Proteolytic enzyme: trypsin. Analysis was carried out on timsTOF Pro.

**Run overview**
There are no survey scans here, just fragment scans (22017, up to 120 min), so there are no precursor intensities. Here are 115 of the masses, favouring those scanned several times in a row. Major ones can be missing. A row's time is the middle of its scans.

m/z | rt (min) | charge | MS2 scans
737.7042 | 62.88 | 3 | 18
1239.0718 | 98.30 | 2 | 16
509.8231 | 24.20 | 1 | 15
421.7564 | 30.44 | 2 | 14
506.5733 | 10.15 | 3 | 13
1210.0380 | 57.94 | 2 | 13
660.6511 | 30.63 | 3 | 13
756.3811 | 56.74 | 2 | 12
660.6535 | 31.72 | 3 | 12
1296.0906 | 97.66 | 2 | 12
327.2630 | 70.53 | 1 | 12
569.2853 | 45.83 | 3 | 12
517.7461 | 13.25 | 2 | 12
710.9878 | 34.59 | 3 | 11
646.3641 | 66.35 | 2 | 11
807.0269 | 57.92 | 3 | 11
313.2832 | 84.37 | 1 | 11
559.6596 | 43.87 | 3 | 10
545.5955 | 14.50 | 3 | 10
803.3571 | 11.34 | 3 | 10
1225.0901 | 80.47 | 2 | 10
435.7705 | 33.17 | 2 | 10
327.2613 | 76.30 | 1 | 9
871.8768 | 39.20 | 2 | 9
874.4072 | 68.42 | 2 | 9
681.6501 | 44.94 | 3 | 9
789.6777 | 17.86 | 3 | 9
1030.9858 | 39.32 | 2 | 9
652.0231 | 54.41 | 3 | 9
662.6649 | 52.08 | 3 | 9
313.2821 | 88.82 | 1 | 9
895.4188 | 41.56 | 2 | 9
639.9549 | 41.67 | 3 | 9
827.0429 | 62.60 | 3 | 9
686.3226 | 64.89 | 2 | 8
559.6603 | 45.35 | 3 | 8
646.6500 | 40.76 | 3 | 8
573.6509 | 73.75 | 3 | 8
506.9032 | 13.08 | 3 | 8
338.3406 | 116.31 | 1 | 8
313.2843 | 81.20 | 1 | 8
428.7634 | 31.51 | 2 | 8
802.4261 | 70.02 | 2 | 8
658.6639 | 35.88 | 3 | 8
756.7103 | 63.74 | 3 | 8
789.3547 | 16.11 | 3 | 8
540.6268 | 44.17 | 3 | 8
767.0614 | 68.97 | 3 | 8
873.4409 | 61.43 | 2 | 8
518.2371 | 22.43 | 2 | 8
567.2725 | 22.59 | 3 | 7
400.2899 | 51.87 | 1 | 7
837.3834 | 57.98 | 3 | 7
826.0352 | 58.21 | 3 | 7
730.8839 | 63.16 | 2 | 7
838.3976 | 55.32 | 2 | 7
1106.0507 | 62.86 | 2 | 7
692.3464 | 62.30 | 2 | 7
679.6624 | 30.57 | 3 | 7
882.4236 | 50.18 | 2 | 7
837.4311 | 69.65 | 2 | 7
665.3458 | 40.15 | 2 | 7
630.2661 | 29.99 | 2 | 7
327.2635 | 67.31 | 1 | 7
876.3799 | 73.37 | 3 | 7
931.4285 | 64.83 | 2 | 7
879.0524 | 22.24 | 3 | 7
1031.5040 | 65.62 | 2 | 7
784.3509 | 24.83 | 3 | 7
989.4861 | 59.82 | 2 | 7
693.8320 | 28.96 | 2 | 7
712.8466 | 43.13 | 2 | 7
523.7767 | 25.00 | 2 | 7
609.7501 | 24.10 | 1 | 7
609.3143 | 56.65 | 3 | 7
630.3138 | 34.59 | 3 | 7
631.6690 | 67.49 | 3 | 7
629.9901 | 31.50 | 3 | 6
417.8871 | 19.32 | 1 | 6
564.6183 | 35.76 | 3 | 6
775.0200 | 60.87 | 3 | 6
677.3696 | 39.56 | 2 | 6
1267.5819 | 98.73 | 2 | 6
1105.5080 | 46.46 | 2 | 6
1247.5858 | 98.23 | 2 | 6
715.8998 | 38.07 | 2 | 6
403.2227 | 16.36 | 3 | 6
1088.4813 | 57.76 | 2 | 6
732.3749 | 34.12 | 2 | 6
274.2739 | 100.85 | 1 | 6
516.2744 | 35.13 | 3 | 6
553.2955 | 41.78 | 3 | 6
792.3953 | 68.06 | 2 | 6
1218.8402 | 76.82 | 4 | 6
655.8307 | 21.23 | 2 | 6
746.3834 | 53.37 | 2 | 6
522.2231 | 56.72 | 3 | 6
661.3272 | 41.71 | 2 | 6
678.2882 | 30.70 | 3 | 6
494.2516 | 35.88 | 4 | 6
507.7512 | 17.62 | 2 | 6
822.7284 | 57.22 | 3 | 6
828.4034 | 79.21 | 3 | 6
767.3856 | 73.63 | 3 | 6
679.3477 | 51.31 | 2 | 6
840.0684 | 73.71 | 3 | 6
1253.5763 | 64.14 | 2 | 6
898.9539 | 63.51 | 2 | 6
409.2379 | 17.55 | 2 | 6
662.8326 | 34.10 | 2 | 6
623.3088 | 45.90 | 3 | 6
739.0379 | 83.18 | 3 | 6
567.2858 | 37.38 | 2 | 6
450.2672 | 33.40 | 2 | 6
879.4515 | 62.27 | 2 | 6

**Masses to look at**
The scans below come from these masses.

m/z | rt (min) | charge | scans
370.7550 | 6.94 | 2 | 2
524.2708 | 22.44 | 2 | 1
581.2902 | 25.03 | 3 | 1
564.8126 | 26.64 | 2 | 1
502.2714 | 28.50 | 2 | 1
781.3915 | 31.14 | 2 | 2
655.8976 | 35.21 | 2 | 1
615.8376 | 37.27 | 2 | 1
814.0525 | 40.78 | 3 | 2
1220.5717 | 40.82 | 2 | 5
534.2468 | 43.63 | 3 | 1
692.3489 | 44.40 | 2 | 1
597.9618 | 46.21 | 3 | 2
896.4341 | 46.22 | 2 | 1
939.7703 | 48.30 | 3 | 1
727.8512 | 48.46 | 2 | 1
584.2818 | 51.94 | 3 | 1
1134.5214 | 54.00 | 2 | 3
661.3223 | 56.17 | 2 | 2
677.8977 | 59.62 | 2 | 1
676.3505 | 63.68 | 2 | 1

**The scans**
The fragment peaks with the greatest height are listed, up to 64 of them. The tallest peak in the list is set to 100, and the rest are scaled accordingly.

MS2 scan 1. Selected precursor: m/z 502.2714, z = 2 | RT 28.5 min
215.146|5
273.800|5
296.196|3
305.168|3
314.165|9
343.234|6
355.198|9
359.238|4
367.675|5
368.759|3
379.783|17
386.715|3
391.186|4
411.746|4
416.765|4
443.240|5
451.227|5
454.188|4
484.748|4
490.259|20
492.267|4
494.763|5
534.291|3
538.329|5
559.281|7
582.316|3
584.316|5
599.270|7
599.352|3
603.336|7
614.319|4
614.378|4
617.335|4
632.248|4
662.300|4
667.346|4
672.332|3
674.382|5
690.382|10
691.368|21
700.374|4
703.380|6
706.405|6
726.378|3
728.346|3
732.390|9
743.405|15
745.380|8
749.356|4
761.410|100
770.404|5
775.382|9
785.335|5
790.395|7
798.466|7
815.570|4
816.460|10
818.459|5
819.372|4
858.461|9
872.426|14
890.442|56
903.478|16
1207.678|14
ID: LEASIVSER
Confidence: very strong
Interpreted peaks: 314.165 [b3], 391.186 [y3], 490.259 [y4], 603.336 [y5], 700.374 [b7], 761.410 [y7], 872.426 [y8-H2O], 890.442 [y8]

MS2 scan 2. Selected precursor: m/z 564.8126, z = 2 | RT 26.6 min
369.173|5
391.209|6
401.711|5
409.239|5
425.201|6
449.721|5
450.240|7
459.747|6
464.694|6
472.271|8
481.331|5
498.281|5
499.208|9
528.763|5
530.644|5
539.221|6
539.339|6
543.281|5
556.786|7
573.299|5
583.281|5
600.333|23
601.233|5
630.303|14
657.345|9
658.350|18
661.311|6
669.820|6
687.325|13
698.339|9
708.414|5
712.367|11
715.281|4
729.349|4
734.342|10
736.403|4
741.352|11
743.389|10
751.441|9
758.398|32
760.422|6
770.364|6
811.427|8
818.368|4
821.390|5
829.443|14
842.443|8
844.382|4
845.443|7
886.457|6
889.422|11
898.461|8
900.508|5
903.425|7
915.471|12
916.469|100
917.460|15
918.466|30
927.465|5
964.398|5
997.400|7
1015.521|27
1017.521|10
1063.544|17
ID: LVSATGPQIDK
Confidence: very strong
Interpreted peaks: 472.271 [b5], 600.333 [y5], 657.345 [y6], 736.403 [b8-H2O], 758.398 [y7], 811.427 [y8-H2O], 829.443 [y8], 898.461 [y9-H2O], 916.469 [y9], 1015.521 [y10]

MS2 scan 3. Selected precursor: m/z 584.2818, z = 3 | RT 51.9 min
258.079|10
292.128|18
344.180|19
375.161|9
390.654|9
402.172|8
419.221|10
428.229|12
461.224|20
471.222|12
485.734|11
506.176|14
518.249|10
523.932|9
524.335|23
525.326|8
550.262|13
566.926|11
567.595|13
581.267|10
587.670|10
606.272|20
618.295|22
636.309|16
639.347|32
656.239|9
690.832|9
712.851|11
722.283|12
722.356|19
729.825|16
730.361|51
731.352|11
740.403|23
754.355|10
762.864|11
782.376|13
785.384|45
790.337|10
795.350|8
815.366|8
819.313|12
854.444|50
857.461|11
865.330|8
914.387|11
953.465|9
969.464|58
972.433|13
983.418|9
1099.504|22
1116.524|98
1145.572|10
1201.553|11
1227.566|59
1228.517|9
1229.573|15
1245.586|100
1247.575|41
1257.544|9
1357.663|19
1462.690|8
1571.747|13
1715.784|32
ID: YQTIEFDNTDIHVR
Confidence: very strong
Interpreted peaks: 292.128 [b2], 344.180 [internal-TIE], 375.161 [b3-H2O], 419.221 [y7-NH3²⁺], 524.335 [y4], 550.262 [y9-NH3²⁺], 639.347 [y5], 730.361 [y12²⁺], 740.403 [y6], 782.376 [b6], 785.384 [y13-H2O²⁺], 854.444 [y7], 969.464 [y8], 1099.504 [y9-NH3], 1116.524 [y9], 1227.566 [y10-H2O], 1245.586 [y10]

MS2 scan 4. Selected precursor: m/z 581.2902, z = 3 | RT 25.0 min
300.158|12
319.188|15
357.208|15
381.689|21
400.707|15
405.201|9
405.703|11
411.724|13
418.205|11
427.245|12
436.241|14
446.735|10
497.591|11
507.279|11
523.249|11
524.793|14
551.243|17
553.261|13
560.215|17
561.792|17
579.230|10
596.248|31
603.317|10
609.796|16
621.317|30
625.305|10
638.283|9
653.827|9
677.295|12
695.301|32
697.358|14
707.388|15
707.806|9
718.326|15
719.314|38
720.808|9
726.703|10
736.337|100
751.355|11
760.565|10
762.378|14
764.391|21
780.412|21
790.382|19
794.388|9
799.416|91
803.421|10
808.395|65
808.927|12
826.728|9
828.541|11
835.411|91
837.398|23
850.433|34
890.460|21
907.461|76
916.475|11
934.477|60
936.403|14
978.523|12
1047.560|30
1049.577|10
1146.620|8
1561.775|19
ID: GSGEQHVLVVDNATSTK
Confidence: very strong
Interpreted peaks: 418.205 [y8²⁺], 436.241 [y4], 507.279 [y5], 596.248 [b6], 603.317 [y6-H2O], 609.796 [b12-NH3²⁺], 621.317 [y6], 653.827 [b13²⁺], 677.295 [b7-H2O], 695.301 [b7], 697.358 [y13-H2O²⁺], 718.326 [y7-H2O], 719.314 [y7-NH3], 736.337 [y7], 762.378 [y14-NH3²⁺], 790.382 [b8-H2O], 799.416 [y15²⁺], 808.395 [b8], 835.411 [y8], 907.461 [b9], 916.475 [y9-H2O], 934.477 [y9], 1047.560 [y10], 1146.620 [y11]

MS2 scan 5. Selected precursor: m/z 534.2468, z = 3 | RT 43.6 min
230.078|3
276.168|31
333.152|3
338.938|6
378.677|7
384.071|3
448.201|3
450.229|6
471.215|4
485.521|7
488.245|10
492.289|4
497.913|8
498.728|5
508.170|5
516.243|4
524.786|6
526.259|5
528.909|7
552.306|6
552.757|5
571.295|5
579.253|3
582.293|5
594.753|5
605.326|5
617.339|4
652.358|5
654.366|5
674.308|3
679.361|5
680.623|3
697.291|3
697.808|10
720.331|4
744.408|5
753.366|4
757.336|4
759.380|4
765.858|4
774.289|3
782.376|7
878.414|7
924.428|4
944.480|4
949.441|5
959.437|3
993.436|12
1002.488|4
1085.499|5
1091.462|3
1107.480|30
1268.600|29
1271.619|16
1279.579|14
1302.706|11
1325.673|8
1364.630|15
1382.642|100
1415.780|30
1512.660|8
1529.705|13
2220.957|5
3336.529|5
ID: AFNDSQRFFPDTR
Confidence: strong
Interpreted peaks: 276.168 [y2], 333.152 [b3], 471.215 [y4-NH3], 488.245 [y4], 782.376 [y6], 1268.600 [y10], 1364.630 [y11-H2O], 1382.642 [y11], 1512.660 [y12-NH3], 1529.705 [y12]

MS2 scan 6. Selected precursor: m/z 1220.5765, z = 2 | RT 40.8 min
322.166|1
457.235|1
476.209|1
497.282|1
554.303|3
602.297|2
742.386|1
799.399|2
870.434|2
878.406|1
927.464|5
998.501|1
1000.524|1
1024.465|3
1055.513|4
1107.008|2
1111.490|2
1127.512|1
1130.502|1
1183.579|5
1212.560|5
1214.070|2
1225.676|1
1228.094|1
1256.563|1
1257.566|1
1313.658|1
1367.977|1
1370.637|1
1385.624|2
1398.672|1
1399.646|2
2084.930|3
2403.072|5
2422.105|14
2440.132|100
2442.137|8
ID: VQQTYTSSFSGAGAGAGAGTSGPAGPR
Confidence: very strong
Interpreted peaks: 457.235 [b4], 497.282 [y5], 554.303 [y6], 602.297 [b5-H2O], 742.386 [y8], 799.399 [y9], 870.434 [y10], 927.464 [y11], 998.501 [y12], 1024.465 [b9-H2O], 1055.513 [y13], 1107.008 [y25²⁺], 1111.490 [b10-H2O], 1183.579 [y15], 1257.566 [b12], 1385.624 [b14], 1398.672 [y18], 2084.930 [y24], 2440.132 [parent]

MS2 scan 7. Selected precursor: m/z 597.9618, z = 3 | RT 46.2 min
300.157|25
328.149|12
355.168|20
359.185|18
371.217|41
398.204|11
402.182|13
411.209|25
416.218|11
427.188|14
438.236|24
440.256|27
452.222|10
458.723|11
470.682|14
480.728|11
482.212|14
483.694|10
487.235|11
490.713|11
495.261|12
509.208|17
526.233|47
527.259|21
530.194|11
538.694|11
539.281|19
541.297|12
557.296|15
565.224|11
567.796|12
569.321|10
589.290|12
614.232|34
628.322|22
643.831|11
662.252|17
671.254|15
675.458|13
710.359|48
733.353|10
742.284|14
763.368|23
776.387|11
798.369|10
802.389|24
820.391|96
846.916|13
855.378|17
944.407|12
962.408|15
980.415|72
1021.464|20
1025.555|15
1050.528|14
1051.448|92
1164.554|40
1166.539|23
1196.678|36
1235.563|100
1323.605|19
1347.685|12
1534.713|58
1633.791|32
ID: TGVDALAIAC(cam)GTSHGAYK
Confidence: very strong
Interpreted peaks: 355.168 [b4-H2O], 402.182 [y8-NH3²⁺], 438.236 [y4], 482.212 [y9-NH3²⁺], 490.713 [y9²⁺], 526.233 [y10²⁺], 539.281 [b6-H2O], 557.296 [b6], 628.322 [b7], 710.359 [y14²⁺], 763.368 [y7], 802.389 [y8-H2O], 820.391 [y8], 962.408 [y9-H2O], 980.415 [y9], 1051.448 [y10], 1164.554 [y11], 1235.563 [y12], 1534.713 [y15], 1633.791 [y16]

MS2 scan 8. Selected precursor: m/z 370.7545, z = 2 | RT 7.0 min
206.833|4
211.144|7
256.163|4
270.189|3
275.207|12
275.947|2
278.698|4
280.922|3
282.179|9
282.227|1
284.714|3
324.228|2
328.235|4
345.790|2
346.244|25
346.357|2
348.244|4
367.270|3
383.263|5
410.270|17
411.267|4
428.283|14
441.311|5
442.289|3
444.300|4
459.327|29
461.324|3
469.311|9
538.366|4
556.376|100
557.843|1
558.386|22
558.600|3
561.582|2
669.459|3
ID: ALPLAKK
Confidence: very strong
Interpreted peaks: 211.144 [internal-LP], 275.207 [y2], 278.698 [y5²⁺], 282.179 [b3], 324.228 [internal-LPL], 328.235 [y3-H2O], 346.244 [y3], 459.327 [y4], 556.376 [y5], 669.459 [y6]

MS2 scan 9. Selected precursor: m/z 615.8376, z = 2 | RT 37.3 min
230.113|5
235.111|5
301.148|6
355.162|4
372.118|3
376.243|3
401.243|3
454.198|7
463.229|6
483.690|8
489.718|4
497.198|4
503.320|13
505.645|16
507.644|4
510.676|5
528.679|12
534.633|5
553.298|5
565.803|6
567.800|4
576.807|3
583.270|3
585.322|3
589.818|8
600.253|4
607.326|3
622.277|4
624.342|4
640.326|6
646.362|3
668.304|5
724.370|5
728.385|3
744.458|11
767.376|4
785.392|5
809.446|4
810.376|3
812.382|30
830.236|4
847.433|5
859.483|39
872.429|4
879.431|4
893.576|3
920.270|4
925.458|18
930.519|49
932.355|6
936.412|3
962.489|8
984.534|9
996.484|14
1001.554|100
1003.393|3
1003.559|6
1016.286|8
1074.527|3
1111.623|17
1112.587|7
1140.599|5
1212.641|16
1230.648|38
ID: TQAADQLGISVK
Confidence: very strong
Interpreted peaks: 230.113 [b2], 301.148 [b3], 355.162 [b4-NH3], 503.320 [y5], 607.326 [parent-NH3²⁺], 744.458 [y7], 767.376 [b8-H2O], 859.483 [y8], 930.519 [y9], 984.534 [y10-NH3], 1001.554 [y10], 1111.623 [y11-H2O], 1112.587 [y11-NH3]

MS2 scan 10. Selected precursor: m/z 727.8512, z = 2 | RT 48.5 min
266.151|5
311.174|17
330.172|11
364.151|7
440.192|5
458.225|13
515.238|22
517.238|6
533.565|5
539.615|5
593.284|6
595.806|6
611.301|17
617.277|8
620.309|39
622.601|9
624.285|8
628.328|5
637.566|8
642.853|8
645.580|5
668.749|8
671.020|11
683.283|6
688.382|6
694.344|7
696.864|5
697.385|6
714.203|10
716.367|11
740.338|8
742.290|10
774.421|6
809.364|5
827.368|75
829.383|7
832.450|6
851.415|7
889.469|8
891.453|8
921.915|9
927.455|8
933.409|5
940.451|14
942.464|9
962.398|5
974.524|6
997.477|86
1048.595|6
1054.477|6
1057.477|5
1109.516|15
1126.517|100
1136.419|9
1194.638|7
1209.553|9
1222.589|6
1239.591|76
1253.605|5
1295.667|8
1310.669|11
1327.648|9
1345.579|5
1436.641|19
ID: (cam)-ASIEGISETEFSK
Confidence: moderate
Interpreted peaks: 311.174 [b3-H2O], 458.225 [b4], 515.238 [b5], 593.284 [y5-H2O], 611.301 [y5], 620.309 [y11²⁺], 628.328 [b6], 740.338 [y6], 809.364 [y7-H2O], 827.368 [y7], 927.455 [b9-H2O], 940.451 [y8], 997.477 [y9], 1109.516 [y10-NH3], 1126.517 [y10], 1222.589 [y11-NH3], 1239.591 [y11]

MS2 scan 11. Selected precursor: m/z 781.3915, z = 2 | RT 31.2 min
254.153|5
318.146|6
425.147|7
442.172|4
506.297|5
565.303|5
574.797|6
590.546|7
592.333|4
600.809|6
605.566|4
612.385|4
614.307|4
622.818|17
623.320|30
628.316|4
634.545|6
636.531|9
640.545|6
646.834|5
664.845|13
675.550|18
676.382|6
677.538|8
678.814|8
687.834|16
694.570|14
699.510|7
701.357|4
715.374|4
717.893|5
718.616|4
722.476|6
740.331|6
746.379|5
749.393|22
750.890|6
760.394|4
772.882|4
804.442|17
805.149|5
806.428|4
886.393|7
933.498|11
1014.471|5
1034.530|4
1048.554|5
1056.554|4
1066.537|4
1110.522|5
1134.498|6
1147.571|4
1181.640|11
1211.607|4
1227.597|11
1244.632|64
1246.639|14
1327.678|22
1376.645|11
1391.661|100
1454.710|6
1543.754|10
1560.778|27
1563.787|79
ID: AVM(ox)PNTQQQM(ox)LLR
Confidence: very strong
Interpreted peaks: 318.146 [b3], 565.303 [y9-H2O²⁺], 614.307 [y10-NH3²⁺], 622.818 [y10²⁺], 676.382 [y5], 687.834 [y11-NH3²⁺], 740.331 [b7-H2O], 749.393 [parent-CH4SO²⁺], 772.882 [parent-NH3²⁺], 804.442 [y6], 886.393 [b8], 1014.471 [b9], 1147.571 [y9], 1227.597 [y10-NH3], 1244.632 [y10], 1391.661 [y11]

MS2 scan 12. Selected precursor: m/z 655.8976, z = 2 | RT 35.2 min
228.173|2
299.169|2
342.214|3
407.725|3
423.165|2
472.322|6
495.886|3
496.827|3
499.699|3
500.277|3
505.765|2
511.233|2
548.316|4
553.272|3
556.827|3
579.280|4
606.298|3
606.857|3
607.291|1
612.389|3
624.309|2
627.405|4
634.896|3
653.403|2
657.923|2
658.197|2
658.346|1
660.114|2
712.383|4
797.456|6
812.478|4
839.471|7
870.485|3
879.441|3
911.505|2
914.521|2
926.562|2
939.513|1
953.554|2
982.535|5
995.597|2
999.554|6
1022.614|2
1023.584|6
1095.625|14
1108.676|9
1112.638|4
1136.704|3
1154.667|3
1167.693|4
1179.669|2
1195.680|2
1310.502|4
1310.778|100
ID: VVIANRGEIALR
Confidence: strong
Interpreted peaks: 299.169 [internal-IAN], 342.214 [y3-NH3], 472.322 [y4], 500.277 [y9²⁺], 548.316 [y10-NH3²⁺], 556.827 [y10²⁺], 653.403 [b6], 797.456 [y7-NH3], 839.471 [b8], 911.505 [y8-NH3], 982.535 [y9-NH3], 995.597 [a10], 999.554 [y9], 1023.584 [b10], 1095.625 [y10-NH3], 1112.638 [y10], 1310.778 [parent]

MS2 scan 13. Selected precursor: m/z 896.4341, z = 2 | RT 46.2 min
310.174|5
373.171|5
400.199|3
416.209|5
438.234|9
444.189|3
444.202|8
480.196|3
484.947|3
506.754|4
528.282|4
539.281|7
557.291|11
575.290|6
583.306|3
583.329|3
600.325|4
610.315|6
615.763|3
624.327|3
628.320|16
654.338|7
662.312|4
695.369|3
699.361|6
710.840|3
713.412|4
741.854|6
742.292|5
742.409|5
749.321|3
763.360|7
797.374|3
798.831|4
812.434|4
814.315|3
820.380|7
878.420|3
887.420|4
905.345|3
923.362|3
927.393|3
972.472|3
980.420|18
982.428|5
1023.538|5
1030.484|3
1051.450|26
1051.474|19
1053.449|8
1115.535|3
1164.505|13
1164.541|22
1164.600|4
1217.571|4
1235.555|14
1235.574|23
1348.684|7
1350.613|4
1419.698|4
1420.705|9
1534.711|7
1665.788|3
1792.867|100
Same neutral mass as scan 7, in a different charge state and at about the same time. The peaks in common include that scan's b7, y4, y7, y8, y9, y11, y12 and y15.
ID: TGVDALAIAC(cam)GTSHGAYK
Confidence: very strong
Interpreted peaks: 310.174 [y2], 373.171 [b4], 416.209 [a5], 438.234 [y4], 444.202 [b5], 539.281 [b6-H2O], 557.291 [b6], 575.290 [y5], 610.315 [b7-H2O], 628.320 [b7], 662.312 [y6], 741.854 [b16²⁺], 763.360 [y7], 812.434 [b9], 820.380 [y8], 887.420 [parent-H2O²⁺], 972.472 [b10], 980.420 [y9], 1051.474 [y10], 1164.541 [y11], 1217.571 [b13], 1235.574 [y12], 1348.684 [y13], 1419.698 [y14], 1534.711 [y15]

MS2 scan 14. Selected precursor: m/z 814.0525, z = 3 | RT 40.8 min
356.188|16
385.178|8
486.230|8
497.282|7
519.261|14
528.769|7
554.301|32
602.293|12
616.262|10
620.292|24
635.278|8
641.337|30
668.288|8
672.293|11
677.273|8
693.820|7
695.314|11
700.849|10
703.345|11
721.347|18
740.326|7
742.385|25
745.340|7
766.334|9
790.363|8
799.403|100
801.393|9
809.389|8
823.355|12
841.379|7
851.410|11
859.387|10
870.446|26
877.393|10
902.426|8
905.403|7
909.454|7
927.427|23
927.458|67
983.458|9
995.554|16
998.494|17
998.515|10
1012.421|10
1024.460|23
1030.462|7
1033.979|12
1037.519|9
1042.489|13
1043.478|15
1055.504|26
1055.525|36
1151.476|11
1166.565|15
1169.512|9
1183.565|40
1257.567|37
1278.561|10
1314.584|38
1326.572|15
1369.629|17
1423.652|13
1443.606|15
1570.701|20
Same neutral mass as scan 6, in a different charge state and at about the same time. Recurring here: scan 6's y6, y8, y9, y10, y11, y12, y13 and y15.
ID: VQQTYTSSFSGAGAGAGAGTSGPAGPR
Confidence: very strong
Interpreted peaks: 356.188 [b3], 497.282 [y5], 519.261 [y13-H2O²⁺], 554.301 [y6], 602.293 [b5-H2O], 620.292 [b5], 641.337 [y7], 703.345 [b6-H2O], 721.347 [b6], 742.385 [y8], 790.363 [b7-H2O], 799.403 [y9], 851.410 [y21-H2O²⁺], 870.446 [y10], 877.393 [b8-H2O], 902.426 [y22-NH3²⁺], 909.454 [y11-H2O], 927.458 [y11], 983.458 [y23-H2O²⁺], 998.494 [y12], 1024.460 [b9-H2O], 1033.979 [y24-H2O²⁺], 1037.519 [y13-H2O], 1042.489 [b9], 1055.525 [y13], 1166.565 [y15-NH3], 1169.512 [b11-NH3], 1183.565 [y15], 1257.567 [b12], 1314.584 [b13], 1570.701 [b17]

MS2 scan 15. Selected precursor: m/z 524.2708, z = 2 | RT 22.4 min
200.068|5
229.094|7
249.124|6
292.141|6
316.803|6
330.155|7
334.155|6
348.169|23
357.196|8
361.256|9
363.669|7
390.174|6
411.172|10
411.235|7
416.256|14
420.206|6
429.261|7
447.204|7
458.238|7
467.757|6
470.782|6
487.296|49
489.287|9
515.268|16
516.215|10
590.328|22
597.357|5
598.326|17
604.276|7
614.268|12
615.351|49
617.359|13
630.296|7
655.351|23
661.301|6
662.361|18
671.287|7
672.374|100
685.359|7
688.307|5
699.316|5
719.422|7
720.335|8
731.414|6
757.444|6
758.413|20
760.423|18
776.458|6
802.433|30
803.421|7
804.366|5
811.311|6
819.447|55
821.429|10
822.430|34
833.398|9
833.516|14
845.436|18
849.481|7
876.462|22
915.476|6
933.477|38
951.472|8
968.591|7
ID: GGGGFGQAGAIR
Confidence: very strong
Interpreted peaks: 229.094 [b4], 390.174 [internal-GFGQ], 416.256 [y4], 487.296 [y5], 515.268 [parent-H2O²⁺], 598.326 [y6-NH3], 614.268 [b8-H2O], 615.351 [y6], 655.351 [y7-NH3], 671.287 [b9-H2O], 672.374 [y7], 802.433 [y8-NH3], 819.447 [y8], 876.462 [y9], 933.477 [y10]

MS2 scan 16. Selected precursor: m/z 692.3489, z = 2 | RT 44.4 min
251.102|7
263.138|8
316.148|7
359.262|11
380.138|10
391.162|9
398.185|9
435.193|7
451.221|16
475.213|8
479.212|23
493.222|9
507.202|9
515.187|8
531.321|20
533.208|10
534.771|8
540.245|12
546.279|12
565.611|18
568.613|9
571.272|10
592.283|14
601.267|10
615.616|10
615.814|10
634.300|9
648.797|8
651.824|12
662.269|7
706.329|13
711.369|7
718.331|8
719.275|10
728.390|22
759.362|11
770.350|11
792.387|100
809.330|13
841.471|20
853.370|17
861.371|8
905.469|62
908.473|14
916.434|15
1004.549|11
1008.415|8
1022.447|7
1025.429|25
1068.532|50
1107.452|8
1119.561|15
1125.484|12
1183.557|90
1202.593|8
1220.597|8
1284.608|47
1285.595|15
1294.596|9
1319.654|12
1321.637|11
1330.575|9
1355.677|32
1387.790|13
ID: VTDYINM(ox)GDVIK
Confidence: very strong
Interpreted peaks: 316.148 [b3], 359.262 [y3], 479.212 [b4], 534.771 [y9²⁺], 592.283 [y10²⁺], 634.300 [y11-NH3²⁺], 706.329 [b6], 728.390 [y7-CH4SO], 792.387 [y7], 841.471 [y8-CH4SO], 853.370 [b7], 905.469 [y8], 1025.429 [b9], 1068.532 [y9], 1107.452 [b10-NH3], 1119.561 [y10-CH4SO], 1183.557 [y10], 1284.608 [y11]

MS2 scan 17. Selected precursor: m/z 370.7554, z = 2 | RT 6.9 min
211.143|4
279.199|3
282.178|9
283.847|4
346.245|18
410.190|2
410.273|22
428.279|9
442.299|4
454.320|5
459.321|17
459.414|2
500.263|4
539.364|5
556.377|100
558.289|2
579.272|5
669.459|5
The same precursor as scan 8 and at about the same time. Shared peaks include that scan's b3, y3, y4, y5 and y6.
ID: ALPLAKK
Confidence: very strong
Interpreted peaks: 211.143 [internal-LP], 282.178 [b3], 346.245 [y3], 410.273 [internal-PLAK], 442.299 [y4-NH3], 459.321 [y4], 556.377 [y5], 669.459 [y6]

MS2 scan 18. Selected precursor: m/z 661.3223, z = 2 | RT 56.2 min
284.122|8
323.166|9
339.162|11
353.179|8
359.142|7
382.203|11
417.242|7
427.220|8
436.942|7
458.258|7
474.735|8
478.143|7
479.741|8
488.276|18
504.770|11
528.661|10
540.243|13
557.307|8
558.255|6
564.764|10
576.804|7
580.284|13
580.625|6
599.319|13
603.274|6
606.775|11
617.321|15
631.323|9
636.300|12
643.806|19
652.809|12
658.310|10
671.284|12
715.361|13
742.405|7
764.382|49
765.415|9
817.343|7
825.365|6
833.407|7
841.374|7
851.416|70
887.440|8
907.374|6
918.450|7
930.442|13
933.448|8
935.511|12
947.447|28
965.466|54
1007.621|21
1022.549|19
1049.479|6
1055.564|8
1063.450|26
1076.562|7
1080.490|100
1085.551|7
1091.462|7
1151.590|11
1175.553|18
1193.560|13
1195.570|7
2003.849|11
ID: GALDNSFEALER
Confidence: very strong
Interpreted peaks: 339.162 [b4-H2O], 417.242 [y3], 488.276 [y4], 540.243 [b6-H2O], 558.255 [b6], 599.319 [y5-H2O], 617.321 [y5], 652.809 [parent-NH3²⁺], 764.382 [y6], 817.343 [b8-NH3], 833.407 [y7-H2O], 851.416 [y7], 947.447 [y8-H2O], 965.466 [y8], 1063.450 [y9-NH3], 1080.490 [y9], 1175.553 [y10-H2O], 1193.560 [y10]

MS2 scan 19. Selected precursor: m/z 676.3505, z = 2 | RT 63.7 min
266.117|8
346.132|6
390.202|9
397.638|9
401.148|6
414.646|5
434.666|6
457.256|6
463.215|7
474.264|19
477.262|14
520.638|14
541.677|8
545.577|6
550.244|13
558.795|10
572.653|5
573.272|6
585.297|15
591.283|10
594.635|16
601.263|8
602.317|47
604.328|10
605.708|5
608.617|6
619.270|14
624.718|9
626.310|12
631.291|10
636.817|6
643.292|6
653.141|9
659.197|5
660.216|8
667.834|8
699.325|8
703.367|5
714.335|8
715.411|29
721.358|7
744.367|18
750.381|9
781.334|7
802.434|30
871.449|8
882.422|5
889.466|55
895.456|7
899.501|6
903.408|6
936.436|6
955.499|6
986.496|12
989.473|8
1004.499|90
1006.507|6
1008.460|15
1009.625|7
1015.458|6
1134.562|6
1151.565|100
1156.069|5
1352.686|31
ID: SLFDSSLQGIER
Confidence: very strong
Interpreted peaks: 463.215 [b4], 474.264 [y4], 550.244 [b5], 585.297 [y5-NH3], 602.317 [y5], 619.270 [b6-H2O], 667.834 [parent-NH3²⁺], 715.411 [y6], 750.381 [b7], 802.434 [y7], 871.449 [y8-H2O], 889.466 [y8], 986.496 [y9-H2O], 1004.499 [y9], 1134.562 [y10-NH3], 1151.565 [y10]

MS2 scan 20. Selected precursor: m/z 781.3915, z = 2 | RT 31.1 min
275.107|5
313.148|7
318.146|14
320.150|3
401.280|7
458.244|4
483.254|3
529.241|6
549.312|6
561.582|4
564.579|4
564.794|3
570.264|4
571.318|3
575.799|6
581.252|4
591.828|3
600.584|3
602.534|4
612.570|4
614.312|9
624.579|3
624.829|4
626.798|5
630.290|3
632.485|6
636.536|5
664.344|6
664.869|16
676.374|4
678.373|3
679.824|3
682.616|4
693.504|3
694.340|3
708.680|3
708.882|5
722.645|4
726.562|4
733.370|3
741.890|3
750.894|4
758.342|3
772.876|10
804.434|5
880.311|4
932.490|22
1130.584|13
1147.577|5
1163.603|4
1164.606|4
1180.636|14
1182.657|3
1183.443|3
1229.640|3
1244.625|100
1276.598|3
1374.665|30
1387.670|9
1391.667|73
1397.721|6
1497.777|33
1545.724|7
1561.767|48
The same precursor as scan 11 and at about the same time. Recurring here: scan 11's b3, y5, y6, y9, y10 and y11.
ID: AVM(ox)PNTQQQM(ox)LLR
Confidence: very strong
Interpreted peaks: 313.148 [internal-PNT], 318.146 [b3], 401.280 [y3], 458.244 [y7-NH3²⁺], 529.241 [b5], 614.312 [y10-NH3²⁺], 630.290 [b6], 676.374 [y5], 758.342 [b7], 772.876 [parent-NH3²⁺], 804.434 [y6], 932.490 [y7], 1147.577 [y9], 1180.636 [y10-CH4SO], 1244.625 [y10], 1387.670 [b12], 1391.667 [y11], 1561.767 [parent]

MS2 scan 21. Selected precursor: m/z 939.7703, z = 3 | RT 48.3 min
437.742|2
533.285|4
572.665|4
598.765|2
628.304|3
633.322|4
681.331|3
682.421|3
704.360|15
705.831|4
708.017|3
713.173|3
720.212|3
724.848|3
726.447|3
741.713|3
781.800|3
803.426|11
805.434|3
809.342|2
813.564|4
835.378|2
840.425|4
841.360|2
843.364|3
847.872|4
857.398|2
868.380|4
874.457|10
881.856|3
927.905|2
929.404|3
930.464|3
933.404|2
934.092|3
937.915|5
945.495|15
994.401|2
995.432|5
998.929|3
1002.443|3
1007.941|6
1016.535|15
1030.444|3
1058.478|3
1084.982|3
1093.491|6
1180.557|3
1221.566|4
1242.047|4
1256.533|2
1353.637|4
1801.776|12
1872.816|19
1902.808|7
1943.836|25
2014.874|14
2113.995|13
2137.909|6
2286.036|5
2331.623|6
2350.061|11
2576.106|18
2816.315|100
ID: IKPAGNVC(cam)LEGDDSC(cam)GGAAAAVATTAGGAR
Confidence: strong
Interpreted peaks: 437.742 [y10²⁺], 633.322 [y7], 681.331 [y16²⁺], 704.360 [y8], 724.848 [y17²⁺], 803.426 [y9], 840.425 [b8], 868.380 [y20²⁺], 874.457 [y10], 927.905 [b19-H2O²⁺], 934.092 [parent-NH3³⁺], 945.495 [y11], 998.929 [b21-H2O²⁺], 1007.941 [b21²⁺], 1016.535 [y12], 1801.776 [b18], 1872.816 [b19], 1943.836 [b20], 2014.874 [b21], 2113.995 [b22], 2137.909 [y23], 2286.036 [b24], 2576.106 [y28]

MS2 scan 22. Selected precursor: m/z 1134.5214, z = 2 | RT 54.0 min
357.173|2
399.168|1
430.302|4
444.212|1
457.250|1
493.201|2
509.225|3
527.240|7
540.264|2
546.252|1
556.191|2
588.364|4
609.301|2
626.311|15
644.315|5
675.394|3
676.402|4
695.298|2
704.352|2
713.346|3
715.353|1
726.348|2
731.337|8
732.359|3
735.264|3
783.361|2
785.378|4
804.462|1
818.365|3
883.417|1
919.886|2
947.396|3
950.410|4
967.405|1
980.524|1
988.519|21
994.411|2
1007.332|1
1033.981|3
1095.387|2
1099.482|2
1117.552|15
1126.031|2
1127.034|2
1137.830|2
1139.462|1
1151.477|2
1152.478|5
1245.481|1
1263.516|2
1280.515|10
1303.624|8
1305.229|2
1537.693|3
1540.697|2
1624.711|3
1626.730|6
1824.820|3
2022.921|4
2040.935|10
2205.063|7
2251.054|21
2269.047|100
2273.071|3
ID: DLQSTVSSM(ox)GEEPSESGTLIGK
Confidence: very strong
Interpreted peaks: 357.173 [b3], 430.302 [y4], 444.212 [b4], 527.240 [b5-H2O], 588.364 [y6], 626.311 [b6-H2O], 644.315 [b6], 675.394 [y7], 713.346 [b7-H2O], 731.337 [b7], 818.365 [b8], 947.396 [b9-H2O], 988.519 [y10], 1117.552 [y11], 1151.477 [b11], 1263.516 [b12-NH3], 1280.515 [b12], 1303.624 [y13], 1537.693 [y15], 1624.711 [y16], 1824.820 [y18], 2022.921 [y20-NH3]

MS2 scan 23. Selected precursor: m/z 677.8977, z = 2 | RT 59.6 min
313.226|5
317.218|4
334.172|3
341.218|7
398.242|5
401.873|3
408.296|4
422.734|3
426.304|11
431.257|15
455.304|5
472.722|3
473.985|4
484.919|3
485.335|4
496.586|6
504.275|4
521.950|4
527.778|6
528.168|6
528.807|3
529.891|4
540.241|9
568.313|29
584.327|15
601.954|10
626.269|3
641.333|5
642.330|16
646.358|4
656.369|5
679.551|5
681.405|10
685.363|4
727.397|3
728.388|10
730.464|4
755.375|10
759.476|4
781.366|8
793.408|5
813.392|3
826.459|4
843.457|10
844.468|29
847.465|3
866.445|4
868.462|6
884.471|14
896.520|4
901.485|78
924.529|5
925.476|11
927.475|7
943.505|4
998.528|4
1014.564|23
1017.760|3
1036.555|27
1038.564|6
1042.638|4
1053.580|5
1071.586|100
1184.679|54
ID: GLIGLGYLHNGLK
Confidence: very strong
Interpreted peaks: 317.218 [y3], 334.172 [internal-LGY], 341.218 [b4], 422.734 [y7²⁺], 431.257 [y4], 527.778 [y10-NH3²⁺], 568.313 [y5], 584.327 [y11-NH3²⁺], 656.369 [b7-H2O], 681.405 [y6], 844.468 [y7], 884.471 [y8-NH3], 901.485 [y8], 924.529 [b9], 1014.564 [y9], 1038.564 [b10], 1071.586 [y10], 1184.679 [y11]

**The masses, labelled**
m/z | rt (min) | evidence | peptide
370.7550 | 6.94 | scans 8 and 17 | ALPLAKK
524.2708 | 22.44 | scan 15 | GGGGFGQAGAIR
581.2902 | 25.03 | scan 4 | GSGEQHVLVVDNATSTK
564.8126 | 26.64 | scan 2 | LVSATGPQIDK
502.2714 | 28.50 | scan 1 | LEASIVSER
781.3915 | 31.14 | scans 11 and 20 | AVM(ox)PNTQQQM(ox)LLR
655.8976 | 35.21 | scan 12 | VVIANRGEIALR
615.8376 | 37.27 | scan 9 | TQAADQLGISVK
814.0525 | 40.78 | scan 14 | VQQTYTSSFSGAGAGAGAGTSGPAGPR
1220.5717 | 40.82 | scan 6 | VQQTYTSSFSGAGAGAGAGTSGPAGPR
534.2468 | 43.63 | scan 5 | AFNDSQRFFPDTR
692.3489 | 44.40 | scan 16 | VTDYINM(ox)GDVIK
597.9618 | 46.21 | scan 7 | TGVDALAIAC(cam)GTSHGAYK
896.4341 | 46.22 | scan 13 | TGVDALAIAC(cam)GTSHGAYK
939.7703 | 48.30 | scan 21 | IKPAGNVC(cam)LEGDDSC(cam)GGAAAAVATTAGGAR
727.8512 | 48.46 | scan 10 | (cam)-ASIEGISETEFSK (uncertain)
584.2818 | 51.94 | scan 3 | YQTIEFDNTDIHVR
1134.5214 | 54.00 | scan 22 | DLQSTVSSM(ox)GEEPSESGTLIGK
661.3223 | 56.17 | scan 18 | GALDNSFEALER
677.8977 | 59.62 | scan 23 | GLIGLGYLHNGLK
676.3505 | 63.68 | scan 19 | SLFDSSLQGIER